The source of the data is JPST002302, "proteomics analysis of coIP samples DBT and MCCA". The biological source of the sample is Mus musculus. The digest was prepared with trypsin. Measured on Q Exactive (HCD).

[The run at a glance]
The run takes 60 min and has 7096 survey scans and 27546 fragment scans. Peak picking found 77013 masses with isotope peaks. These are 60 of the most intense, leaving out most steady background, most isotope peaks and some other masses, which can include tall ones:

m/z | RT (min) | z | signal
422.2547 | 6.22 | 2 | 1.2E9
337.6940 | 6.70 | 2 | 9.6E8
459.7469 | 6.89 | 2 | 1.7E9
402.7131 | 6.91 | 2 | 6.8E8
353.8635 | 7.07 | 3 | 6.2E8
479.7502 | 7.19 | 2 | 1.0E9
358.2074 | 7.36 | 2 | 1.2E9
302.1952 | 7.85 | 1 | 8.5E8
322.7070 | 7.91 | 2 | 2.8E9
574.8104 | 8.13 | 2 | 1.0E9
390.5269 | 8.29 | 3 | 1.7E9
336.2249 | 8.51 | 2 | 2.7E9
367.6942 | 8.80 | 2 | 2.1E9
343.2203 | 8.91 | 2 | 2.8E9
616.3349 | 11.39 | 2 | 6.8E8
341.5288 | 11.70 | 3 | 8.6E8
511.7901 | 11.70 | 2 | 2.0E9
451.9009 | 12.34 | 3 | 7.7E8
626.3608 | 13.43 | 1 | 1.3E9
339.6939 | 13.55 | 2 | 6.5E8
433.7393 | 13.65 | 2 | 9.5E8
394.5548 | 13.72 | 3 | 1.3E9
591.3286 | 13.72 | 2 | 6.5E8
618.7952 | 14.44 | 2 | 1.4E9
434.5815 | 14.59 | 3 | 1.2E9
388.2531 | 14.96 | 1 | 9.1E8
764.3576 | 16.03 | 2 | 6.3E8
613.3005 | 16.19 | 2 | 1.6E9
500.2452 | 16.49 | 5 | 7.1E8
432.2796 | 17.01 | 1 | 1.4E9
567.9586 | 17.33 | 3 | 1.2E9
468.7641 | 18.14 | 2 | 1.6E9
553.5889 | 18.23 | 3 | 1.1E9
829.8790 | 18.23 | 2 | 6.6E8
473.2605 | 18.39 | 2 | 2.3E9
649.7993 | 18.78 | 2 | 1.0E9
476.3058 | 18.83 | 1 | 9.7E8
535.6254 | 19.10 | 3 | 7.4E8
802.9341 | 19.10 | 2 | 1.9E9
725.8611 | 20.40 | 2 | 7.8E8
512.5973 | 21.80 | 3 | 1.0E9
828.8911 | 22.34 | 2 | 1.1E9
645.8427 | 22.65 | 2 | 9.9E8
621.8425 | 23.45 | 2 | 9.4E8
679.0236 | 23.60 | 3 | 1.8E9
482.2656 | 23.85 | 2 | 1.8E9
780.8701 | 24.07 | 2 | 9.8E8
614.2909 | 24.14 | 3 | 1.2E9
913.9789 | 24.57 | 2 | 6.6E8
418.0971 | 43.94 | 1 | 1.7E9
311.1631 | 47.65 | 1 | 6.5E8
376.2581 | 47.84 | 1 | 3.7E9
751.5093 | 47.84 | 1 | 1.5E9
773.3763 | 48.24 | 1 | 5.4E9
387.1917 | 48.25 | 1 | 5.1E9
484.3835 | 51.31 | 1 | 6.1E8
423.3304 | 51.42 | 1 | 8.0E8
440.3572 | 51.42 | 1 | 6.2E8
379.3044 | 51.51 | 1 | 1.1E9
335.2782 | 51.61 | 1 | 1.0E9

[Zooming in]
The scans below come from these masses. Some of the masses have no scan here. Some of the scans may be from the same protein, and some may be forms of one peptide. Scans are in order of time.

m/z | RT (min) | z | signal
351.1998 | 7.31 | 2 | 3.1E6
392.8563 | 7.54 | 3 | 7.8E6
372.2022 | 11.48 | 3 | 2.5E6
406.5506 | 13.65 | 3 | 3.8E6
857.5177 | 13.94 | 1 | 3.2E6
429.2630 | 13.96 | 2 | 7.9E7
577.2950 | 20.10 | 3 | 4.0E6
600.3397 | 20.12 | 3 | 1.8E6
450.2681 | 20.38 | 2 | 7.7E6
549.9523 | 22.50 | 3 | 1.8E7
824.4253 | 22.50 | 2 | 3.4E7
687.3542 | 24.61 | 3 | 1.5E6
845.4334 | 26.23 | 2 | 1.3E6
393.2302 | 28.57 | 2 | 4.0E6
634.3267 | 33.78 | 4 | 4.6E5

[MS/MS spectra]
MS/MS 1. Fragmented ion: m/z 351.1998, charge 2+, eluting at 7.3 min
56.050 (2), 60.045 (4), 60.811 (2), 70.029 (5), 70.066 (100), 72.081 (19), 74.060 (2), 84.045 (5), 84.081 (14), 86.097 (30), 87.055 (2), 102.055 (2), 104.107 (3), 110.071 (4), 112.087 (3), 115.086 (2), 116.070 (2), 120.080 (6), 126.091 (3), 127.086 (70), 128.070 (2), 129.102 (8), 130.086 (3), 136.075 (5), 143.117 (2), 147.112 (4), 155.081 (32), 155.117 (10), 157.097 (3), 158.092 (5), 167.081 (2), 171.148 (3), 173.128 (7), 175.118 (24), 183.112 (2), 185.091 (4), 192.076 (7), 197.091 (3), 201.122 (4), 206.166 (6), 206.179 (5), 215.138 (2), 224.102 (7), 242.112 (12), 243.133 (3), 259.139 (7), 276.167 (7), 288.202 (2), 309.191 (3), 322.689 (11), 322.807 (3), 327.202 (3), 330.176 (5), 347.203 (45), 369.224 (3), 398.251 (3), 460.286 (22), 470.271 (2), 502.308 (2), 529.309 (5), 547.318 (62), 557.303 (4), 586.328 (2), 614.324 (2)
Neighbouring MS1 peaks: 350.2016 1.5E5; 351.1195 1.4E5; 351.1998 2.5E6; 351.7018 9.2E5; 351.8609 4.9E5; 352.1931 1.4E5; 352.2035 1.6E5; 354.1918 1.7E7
Explained peaks:
175.118	y1
276.167	y2
347.203	y3
460.286	y4
547.318	y5
322.689	y6++
155.081	b2
242.112	b3
158.092	y1-NH3
259.139	y2-NH3
330.176	y3-NH3
529.309	y5-H2O
224.102	b3-H2O
127.086	a2
157.097	internal PS-CO
167.081	internal PS-H2O
173.128	internal SL-CO
183.112	internal SL-H2O
185.091	internal PS
201.122	internal SL
60.045	immonium S
70.066	immonium P
74.060	immonium T
86.097	immonium L/I
112.087	immonium R-NH3
Interpretation: GPSLATR (confidence 99%)
From: Myosin light chain kinase 3 (Mylk3, Q3UIZ8)

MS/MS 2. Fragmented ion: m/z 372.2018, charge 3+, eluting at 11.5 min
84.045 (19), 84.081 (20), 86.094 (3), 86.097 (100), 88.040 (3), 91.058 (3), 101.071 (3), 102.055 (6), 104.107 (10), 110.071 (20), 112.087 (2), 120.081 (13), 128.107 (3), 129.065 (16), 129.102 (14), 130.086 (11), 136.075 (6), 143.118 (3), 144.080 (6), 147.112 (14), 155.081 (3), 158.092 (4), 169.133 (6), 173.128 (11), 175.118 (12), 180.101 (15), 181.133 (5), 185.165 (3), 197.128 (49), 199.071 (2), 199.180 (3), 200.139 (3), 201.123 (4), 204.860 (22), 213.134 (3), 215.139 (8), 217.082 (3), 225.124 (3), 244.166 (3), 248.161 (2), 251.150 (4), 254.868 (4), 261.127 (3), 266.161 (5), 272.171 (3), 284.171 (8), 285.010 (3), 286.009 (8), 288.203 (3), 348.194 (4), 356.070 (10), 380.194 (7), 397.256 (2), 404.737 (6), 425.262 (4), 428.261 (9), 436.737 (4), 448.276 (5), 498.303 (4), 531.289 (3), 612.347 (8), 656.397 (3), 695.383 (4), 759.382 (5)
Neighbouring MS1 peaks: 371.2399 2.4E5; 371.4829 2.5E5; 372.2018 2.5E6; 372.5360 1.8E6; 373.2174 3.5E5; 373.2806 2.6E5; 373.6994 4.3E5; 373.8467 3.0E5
Explained peaks:
147.112	y1
284.171	y2
397.256	y3
498.303	y4
612.347	y5
759.382	y6
380.194	y6++
436.737	y7++
129.102	y1-H2O
130.086	y1-NH3
266.161	y2-H2O
695.383	y6-CH4SO
348.194	y6-CH4SO++
404.737	y7-CH4SO++
225.124	b2-H2O
102.055	a1
215.139	a2
84.045	immonium E-H2O
84.081	immonium K-NH3
86.097	immonium L/I
110.071	immonium H
Interpretation: EILM(ox)NTLHK (confidence 99%)
From: von Willebrand factor A domain-containing protein 8 (Vwa8, Q8CC88)

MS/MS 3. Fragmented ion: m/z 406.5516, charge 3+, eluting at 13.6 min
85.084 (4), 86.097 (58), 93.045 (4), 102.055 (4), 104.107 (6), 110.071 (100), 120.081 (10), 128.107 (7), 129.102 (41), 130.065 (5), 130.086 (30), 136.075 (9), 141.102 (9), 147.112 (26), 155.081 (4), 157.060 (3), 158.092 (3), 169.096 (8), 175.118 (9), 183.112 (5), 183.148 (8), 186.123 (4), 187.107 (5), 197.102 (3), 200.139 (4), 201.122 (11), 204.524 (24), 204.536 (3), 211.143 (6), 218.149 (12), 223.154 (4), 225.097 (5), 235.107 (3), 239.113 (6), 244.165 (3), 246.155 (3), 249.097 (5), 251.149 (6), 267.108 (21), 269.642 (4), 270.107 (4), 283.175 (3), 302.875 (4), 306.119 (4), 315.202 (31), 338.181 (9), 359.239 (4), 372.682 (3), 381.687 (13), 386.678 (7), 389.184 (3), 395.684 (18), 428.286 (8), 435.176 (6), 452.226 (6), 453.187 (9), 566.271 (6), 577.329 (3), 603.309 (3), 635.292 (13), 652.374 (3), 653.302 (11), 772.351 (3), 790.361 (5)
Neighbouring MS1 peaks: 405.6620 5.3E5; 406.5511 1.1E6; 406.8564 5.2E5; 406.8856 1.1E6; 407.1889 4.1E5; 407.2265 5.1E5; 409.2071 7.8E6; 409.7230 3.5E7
Explained peaks:
147.112	y1
218.149	y2
315.202	y3
428.286	y4
283.175	y5++
652.374	y6
267.108	b2
453.187	b3
566.271	b4
653.302	b5
790.361	b6
395.684	b6++
452.226	b7++
129.102	y1-H2O
130.086	y1-NH3
200.139	y2-H2O
201.122	y2-NH3
249.097	b2-H2O
435.176	b3-H2O
635.292	b5-H2O
772.351	b6-H2O
386.678	b6-H2O++
239.113	a2
141.102	internal PA-CO
169.096	internal PA
183.148	internal LP-CO
197.102	internal SH-CO
211.143	internal LP
223.154	internal HL-CO
225.097	internal SH
251.149	internal HL
338.181	internal LSH
86.097	immonium L/I
102.055	immonium E
110.071	immonium H
Interpretation: HEWLSHLPAK (confidence 99%)
From: Myosin light chain kinase 3 (Mylk3, Q3UIZ8)

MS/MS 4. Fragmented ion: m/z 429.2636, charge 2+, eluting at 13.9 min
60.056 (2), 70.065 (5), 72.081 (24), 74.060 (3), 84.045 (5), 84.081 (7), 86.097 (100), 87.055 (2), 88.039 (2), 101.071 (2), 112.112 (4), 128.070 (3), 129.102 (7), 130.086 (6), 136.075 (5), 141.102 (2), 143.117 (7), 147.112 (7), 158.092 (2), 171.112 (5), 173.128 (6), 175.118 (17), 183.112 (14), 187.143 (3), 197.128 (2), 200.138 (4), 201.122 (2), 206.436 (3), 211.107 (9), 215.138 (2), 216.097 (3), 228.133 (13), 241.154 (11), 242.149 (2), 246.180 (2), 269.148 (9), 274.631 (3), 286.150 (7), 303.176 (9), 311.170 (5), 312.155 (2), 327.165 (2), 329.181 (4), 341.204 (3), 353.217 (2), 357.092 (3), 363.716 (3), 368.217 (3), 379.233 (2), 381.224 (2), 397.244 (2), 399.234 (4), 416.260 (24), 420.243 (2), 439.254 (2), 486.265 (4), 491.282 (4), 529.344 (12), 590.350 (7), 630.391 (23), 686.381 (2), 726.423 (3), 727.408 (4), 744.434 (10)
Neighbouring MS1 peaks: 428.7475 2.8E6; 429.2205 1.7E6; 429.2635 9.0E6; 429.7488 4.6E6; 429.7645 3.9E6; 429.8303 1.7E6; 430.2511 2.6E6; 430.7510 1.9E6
Explained peaks:
175.118	y1
303.176	y2
416.260	y3
529.344	y4
630.391	y5
744.434	y6
228.133	b2
329.181	b3
158.092	y1-NH3
286.150	y2-NH3
399.234	y3-NH3
726.423	y6-H2O
727.408	y6-NH3
363.716	y6-H2O++
211.107	b2-NH3
311.170	b3-H2O
312.155	b3-NH3
200.138	a2
187.143	internal TL-CO
197.128	internal TL-H2O
215.138	internal TL
216.097	internal NT
242.149	internal LQ
74.060	immonium T
84.045	immonium Q-NH3
86.097	immonium L/I
87.055	immonium N
101.071	immonium Q
Interpretation: LNTLLQR (confidence 99%)
From: Heterogeneous nuclear ribonucleoprotein U (Hnrnpu, Q8VEK3)

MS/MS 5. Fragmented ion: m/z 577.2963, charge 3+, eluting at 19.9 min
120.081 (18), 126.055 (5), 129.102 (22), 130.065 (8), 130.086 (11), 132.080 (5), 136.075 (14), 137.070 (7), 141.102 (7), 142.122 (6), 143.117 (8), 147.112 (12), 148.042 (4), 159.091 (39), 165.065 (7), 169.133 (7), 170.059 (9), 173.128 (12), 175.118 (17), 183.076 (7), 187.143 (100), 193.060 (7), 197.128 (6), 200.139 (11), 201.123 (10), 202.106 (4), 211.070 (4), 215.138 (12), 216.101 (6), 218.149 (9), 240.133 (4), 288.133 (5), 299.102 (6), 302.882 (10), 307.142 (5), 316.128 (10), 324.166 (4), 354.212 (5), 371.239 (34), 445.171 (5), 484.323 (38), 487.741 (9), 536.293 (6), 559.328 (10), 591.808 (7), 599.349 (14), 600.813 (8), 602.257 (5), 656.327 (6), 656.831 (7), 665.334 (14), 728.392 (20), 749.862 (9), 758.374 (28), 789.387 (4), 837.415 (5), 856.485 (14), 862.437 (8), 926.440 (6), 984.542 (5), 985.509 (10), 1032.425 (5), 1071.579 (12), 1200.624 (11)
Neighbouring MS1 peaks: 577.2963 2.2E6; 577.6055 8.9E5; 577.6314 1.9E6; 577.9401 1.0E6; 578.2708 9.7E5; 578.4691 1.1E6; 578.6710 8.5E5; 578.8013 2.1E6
Explained peaks:
175.118	y1
371.239	y3
484.323	y4
599.349	y5
728.392	y6
856.485	y7
984.542	y8
1071.579	y9
536.293	y9++
1200.624	y10
600.813	y10++
665.334	y11++
758.374	y12++
215.138	b2
354.212	y3-NH3
591.808	y10-H2O++
656.327	y11-H2O++
749.862	y12-NH3++
197.128	b2-H2O
187.143	a2
288.133	internal WE-CO
316.128	internal WE
445.171	internal WEE
159.091	immonium W
656.831	y11-H2O++ 13C
Interpretation: TLWEESQKEDIPVR (confidence 99%)
From: Myosin light chain kinase 3 (Mylk3, Q3UIZ8)

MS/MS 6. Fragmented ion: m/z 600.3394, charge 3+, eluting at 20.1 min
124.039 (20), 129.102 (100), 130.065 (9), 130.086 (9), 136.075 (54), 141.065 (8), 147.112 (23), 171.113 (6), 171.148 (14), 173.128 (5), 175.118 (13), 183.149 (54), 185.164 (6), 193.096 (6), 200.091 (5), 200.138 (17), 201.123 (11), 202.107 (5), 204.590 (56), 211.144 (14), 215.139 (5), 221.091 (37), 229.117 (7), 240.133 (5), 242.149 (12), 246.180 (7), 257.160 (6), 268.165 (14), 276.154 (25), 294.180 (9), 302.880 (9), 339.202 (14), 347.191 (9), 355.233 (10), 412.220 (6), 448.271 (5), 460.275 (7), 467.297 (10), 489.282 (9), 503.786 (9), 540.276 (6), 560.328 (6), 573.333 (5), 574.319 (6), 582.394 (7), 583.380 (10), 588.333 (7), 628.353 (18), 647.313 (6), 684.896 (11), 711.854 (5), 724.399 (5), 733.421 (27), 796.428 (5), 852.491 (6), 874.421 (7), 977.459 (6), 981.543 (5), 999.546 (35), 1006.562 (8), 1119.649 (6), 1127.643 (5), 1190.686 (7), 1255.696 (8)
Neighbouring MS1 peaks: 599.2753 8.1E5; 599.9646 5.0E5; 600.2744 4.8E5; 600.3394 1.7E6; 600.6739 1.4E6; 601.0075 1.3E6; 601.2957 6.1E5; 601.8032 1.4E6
Explained peaks:
276.154	y2
347.191	y3
460.275	y4
588.333	y5
999.546	y9
1127.643	y10
1255.696	y12
628.353	y12++
684.896	y13++
733.421	y14++
489.282	y14+++
221.091	b2
981.543	b10-NH3
193.096	a2
242.149	internal IGA
257.160	internal GAK
268.165	internal GIP
339.202	internal PIGA
412.220	internal PTNV
467.297	internal PIGAK
540.276	internal PTNVQ
136.075	immonium Y
Interpretation: YGIPIGAKPTNVQLAKE (confidence 99%)
From: von Willebrand factor A domain-containing protein 8 (Vwa8, Q8CC88)

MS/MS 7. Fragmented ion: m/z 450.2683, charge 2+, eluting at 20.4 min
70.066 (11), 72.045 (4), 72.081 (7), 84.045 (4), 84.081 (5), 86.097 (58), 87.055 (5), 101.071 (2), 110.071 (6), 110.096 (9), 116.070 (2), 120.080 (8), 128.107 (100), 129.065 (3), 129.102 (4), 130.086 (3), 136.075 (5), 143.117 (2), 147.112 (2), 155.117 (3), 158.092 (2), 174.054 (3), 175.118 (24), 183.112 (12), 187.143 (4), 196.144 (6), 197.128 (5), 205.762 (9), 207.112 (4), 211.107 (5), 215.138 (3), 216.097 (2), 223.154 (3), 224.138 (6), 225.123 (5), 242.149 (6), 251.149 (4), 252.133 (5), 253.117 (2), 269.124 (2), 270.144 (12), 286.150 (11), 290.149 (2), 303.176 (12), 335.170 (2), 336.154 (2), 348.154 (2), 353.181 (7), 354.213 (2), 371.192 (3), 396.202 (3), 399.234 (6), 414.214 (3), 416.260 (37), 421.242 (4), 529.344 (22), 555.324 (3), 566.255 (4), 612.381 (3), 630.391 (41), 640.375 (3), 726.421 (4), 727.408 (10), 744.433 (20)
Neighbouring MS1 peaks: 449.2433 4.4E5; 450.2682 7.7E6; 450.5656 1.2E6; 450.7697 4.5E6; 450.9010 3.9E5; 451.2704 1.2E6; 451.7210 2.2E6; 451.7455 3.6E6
Relative to scan 4, this peptide measures about 42.01 Da heavier. The peaks in common include that scan's y1, y2, y3, y4, y5 and y6. Moved by the same mass: scan 4's b2 to 270.144, b3 to 371.192.
Explained peaks:
175.118	y1
303.176	y2
416.260	y3
529.344	y4
630.391	y5
744.433	y6
270.144	b2
371.192	b3
158.092	y1-NH3
286.150	y2-NH3
399.234	y3-NH3
612.381	y5-H2O
726.421	y6-H2O
727.408	y6-NH3
252.133	b2-H2O
253.117	b2-NH3
353.181	b3-H2O
128.107	a1
242.149	a2
187.143	internal TL-CO
197.128	internal TL-H2O
215.138	internal TL
216.097	internal NT
84.045	immonium Q-NH3
86.097	immonium L/I
87.055	immonium N
101.071	immonium Q
Interpretation: (ac)-LNTLLQR (confidence 85%)
From: Heterogeneous nuclear ribonucleoprotein U (Hnrnpu, Q8VEK3)

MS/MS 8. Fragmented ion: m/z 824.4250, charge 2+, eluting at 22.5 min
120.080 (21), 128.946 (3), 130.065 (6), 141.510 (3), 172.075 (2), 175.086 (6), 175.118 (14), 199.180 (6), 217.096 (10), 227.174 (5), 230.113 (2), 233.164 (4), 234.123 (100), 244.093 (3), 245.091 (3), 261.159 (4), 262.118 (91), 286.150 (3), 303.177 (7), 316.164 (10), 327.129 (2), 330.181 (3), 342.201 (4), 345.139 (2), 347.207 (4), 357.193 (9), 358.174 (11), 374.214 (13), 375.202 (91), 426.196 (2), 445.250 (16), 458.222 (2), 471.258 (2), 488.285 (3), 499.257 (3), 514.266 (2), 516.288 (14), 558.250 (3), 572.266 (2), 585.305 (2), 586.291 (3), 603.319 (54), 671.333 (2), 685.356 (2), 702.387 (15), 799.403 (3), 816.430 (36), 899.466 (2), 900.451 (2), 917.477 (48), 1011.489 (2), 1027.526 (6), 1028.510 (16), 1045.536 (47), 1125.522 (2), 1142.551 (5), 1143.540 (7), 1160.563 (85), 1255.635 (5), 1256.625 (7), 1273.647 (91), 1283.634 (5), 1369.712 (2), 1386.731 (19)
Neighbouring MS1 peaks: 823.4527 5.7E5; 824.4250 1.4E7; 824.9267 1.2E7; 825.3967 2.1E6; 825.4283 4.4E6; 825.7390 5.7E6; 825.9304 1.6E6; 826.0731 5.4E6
Explained peaks:
175.118	y1
303.177	y2
374.214	y3
445.250	y4
516.288	y5
702.387	y7
816.430	y8
917.477	y9
1160.563	y11
1273.647	y12
1386.731	y13
262.118	b2
375.202	b3
488.285	b4
1045.536	b9
286.150	y2-NH3
499.257	y5-NH3
685.356	y7-NH3
799.403	y8-NH3
899.466	y9-H2O
900.451	y9-NH3
514.266	y10-H2O++
1142.551	y11-H2O
1143.540	y11-NH3
572.266	y11-NH3++
1255.635	y12-H2O
1369.712	y13-NH3
245.091	b2-NH3
357.193	b3-H2O
358.174	b3-NH3
471.258	b4-NH3
585.305	b5-H2O
586.291	b5-NH3
1027.526	b9-H2O
1028.510	b9-NH3
1256.625	b12-H2O
234.123	a2
347.207	a3
199.180	internal IL-CO
227.174	internal IL
230.113	internal QT
233.164	internal FI-CO
244.093	internal DQ
261.159	internal FI
327.129	internal DQT-H2O
342.201	internal ILD
345.139	internal DQT
458.222	internal LDQT
120.080	immonium F
Interpretation: NFILDQTNVSAAAQR (confidence 99%)
From: Heterogeneous nuclear ribonucleoprotein U (Hnrnpu, Q8VEK3)

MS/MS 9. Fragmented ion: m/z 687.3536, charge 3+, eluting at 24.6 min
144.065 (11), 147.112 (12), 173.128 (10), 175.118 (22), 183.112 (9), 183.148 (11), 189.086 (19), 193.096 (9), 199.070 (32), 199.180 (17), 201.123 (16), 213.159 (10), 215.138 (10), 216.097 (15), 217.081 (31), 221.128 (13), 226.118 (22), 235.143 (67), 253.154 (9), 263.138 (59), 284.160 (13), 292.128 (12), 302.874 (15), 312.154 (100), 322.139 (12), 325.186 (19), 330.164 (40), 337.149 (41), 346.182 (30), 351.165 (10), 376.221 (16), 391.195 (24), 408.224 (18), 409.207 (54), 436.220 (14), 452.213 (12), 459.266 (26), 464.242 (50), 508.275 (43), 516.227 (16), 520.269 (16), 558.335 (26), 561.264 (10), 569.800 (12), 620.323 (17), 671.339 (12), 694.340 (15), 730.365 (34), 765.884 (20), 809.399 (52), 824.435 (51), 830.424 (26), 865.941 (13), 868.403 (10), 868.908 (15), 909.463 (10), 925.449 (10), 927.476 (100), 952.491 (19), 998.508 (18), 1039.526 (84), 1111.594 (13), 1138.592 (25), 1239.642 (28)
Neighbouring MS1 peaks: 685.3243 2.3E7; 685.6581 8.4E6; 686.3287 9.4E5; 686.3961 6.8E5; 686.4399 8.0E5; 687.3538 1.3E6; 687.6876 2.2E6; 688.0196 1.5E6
Explained peaks:
175.118	y1
346.182	y4
459.266	y5
558.335	y6
824.435	y8
952.491	y9
1039.526	y10
520.269	y10++
1138.592	y11
569.800	y11++
1239.642	y12
620.323	y12++
730.365	y14++
765.884	y15++
809.399	y16++
865.941	y17++
217.081	b2
330.164	b3
199.070	b2-H2O
312.154	b3-H2O
189.086	a2
173.128	internal IS-CO
183.112	internal IS-H2O
201.123	internal IS
213.159	internal VL
215.138	internal TL
216.097	internal SQ
292.128	internal AGY
322.139	internal GYT
Interpretation: DTLISAGYTVSQHEVLGGGR (confidence 99%)
From: Myosin light chain kinase 3 (Mylk3, Q3UIZ8)

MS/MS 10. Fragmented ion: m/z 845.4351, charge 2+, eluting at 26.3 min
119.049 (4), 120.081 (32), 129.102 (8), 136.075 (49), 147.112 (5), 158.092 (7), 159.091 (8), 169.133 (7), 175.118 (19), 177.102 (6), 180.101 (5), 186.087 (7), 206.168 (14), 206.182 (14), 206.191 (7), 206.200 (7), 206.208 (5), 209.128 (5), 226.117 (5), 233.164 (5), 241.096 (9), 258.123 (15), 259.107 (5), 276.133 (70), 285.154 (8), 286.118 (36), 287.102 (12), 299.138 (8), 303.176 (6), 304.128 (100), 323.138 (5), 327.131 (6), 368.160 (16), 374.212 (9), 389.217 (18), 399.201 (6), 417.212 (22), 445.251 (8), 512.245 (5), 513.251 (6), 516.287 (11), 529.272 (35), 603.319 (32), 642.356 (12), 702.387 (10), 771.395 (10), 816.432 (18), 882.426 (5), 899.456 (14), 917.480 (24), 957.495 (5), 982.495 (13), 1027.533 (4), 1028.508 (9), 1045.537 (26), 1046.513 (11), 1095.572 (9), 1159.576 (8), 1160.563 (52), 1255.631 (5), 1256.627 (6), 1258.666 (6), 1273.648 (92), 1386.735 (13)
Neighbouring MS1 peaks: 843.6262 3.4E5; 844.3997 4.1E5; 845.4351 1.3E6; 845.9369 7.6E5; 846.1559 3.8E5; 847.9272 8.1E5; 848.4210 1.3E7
Compared with scan 8, the neutral mass is about 42.02 Da heavier. Shared peaks include scan 8's y4, y5, y7, y8, y9, y11, y12 and y13. Moved by the same mass: that scan's b3 to 417.212.
Explained peaks:
175.118	y1
303.176	y2
374.212	y3
445.251	y4
516.287	y5
603.319	y6
702.387	y7
816.432	y8
917.480	y9
1045.537	y10
1160.563	y11
1273.648	y12
1386.735	y13
304.128	b2
417.212	b3
158.092	y1-NH3
1027.533	y10-H2O
1028.508	y10-NH3
1255.631	y12-H2O
1256.627	y12-NH3
286.118	b2-H2O
287.102	b2-NH3
399.201	b3-H2O
276.133	a2
389.217	a3
120.081	immonium F
Interpretation: (ac)-NFILDQTNVSAAAQR (confidence 70%)
From: Heterogeneous nuclear ribonucleoprotein U (Hnrnpu, Q8VEK3), if the peptide is right

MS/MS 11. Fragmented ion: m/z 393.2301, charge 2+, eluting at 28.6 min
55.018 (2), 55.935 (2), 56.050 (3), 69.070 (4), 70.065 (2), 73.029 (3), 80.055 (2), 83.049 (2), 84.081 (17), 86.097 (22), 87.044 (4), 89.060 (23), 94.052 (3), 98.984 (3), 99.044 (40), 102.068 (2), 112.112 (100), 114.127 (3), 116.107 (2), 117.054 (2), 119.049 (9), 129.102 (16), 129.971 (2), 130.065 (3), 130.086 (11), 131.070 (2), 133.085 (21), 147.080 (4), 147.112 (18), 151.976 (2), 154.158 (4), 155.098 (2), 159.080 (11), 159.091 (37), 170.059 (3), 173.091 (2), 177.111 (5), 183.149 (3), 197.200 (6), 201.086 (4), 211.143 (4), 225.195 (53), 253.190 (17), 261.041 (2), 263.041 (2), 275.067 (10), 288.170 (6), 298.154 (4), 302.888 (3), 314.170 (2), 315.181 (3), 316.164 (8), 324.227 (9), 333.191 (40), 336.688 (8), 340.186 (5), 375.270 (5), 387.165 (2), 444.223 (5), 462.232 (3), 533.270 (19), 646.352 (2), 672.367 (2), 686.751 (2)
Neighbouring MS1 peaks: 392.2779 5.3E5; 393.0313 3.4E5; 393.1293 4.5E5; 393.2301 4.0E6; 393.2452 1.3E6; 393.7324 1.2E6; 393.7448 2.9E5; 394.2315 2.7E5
Explained peaks:
333.191	y3
462.232	y4
672.367	y6
336.688	y6++
324.227	b3
315.181	y3-H2O
316.164	y3-NH3
444.223	y4-H2O
70.065	immonium P
86.097	immonium L/I
Interpretation: LIPETGR (confidence 40%); alternatively LLPETGR (confidence 40%)
These differ only by I and L, which have the same mass.
From: Capping protein-inhibiting regulator of actin dynamics (Cracd, Q5PR69), if the peptide is right

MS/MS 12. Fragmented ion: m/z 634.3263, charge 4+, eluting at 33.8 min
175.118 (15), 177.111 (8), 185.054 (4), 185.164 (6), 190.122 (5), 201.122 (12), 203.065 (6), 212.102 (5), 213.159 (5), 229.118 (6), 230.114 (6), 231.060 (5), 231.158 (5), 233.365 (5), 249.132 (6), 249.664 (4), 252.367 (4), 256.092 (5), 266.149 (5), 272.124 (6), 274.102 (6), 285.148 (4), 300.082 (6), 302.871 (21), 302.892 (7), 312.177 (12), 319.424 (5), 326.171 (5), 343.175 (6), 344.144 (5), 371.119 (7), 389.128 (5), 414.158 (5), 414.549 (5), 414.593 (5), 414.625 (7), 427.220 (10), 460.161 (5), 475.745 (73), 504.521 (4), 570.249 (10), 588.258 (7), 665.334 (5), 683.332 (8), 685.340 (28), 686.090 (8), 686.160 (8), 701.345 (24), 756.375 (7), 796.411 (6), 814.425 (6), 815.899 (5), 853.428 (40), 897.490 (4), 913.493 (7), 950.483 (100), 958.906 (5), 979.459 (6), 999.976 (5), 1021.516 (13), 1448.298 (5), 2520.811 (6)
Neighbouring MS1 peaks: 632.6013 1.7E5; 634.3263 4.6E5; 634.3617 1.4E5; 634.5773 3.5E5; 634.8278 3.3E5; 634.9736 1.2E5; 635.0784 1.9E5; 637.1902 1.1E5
Explained peaks:
175.118	y1
312.177	y2
685.340	y5
343.175	y5++
229.118	y5+++
756.375	y6
853.428	y7
427.220	y7++
285.148	y7+++
950.483	y8
475.745	y8++
1021.516	y9
201.122	b2
701.345	b8
814.425	b9
913.493	b10
683.332	b8-H2O
796.411	b9-H2O
185.054	internal DS-H2O
185.164	internal IV-CO
203.065	internal DS
212.102	internal SAA-H2O
213.159	internal IV
230.114	internal SAA
231.060	internal DD
256.092	internal DSA-H2O
266.149	internal APP
272.124	internal AAE
274.102	internal DSA
344.144	internal LDD
389.128	internal DDSA
Interpretation: LSSAAEAAIVVLDDSAAPPAPFEHR (confidence 90%)
From: Myosin light chain kinase 3 (Mylk3, Q3UIZ8)

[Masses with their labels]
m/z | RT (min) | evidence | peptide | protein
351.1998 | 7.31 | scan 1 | GPSLATR | Mylk3
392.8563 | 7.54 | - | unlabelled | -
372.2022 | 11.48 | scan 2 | EILM(ox)NTLHK | Vwa8
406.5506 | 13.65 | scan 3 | HEWLSHLPAK | Mylk3
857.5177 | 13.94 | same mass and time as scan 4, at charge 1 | LNTLLQR | Hnrnpu
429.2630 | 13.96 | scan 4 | LNTLLQR | Hnrnpu
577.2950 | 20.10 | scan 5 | TLWEESQKEDIPVR | Mylk3
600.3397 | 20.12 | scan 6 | YGIPIGAKPTNVQLAKE | Vwa8
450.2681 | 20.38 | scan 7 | (ac)-LNTLLQR | Hnrnpu
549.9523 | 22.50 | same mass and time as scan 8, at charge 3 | NFILDQTNVSAAAQR | Hnrnpu
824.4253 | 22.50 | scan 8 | NFILDQTNVSAAAQR | Hnrnpu
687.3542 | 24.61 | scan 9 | DTLISAGYTVSQHEVLGGGR | Mylk3
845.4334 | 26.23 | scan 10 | (ac)-NFILDQTNVSAAAQR (uncertain) | Hnrnpu, if the peptide is right
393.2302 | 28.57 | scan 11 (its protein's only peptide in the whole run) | LIPETGR (only a guess) | Cracd, if the peptide is right (rests on one peptide)
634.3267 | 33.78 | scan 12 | LSSAAEAAIVVLDDSAAPPAPFEHR | Mylk3

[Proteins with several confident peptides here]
- Scans 1, 3, 5, 9 and 12: 5 peptides of Myosin light chain kinase 3 (Mylk3, Q3UIZ8). These scans cover residues 190-203, 404-410, 452-476, 482-501 and 743-752 of its 795 residues.
- Scans 2 and 6: 2 peptides of von Willebrand factor A domain-containing protein 8 (Vwa8, Q8CC88). These scans cover residues 1013-1038 of its 1905 residues.
- Scans 4, 7 and 8: 2 peptides of Heterogeneous nuclear ribonucleoprotein U (Hnrnpu, Q8VEK3). These scans cover residues 528-534 and 552-566 of its 800 residues. Scan 10 may belong here too.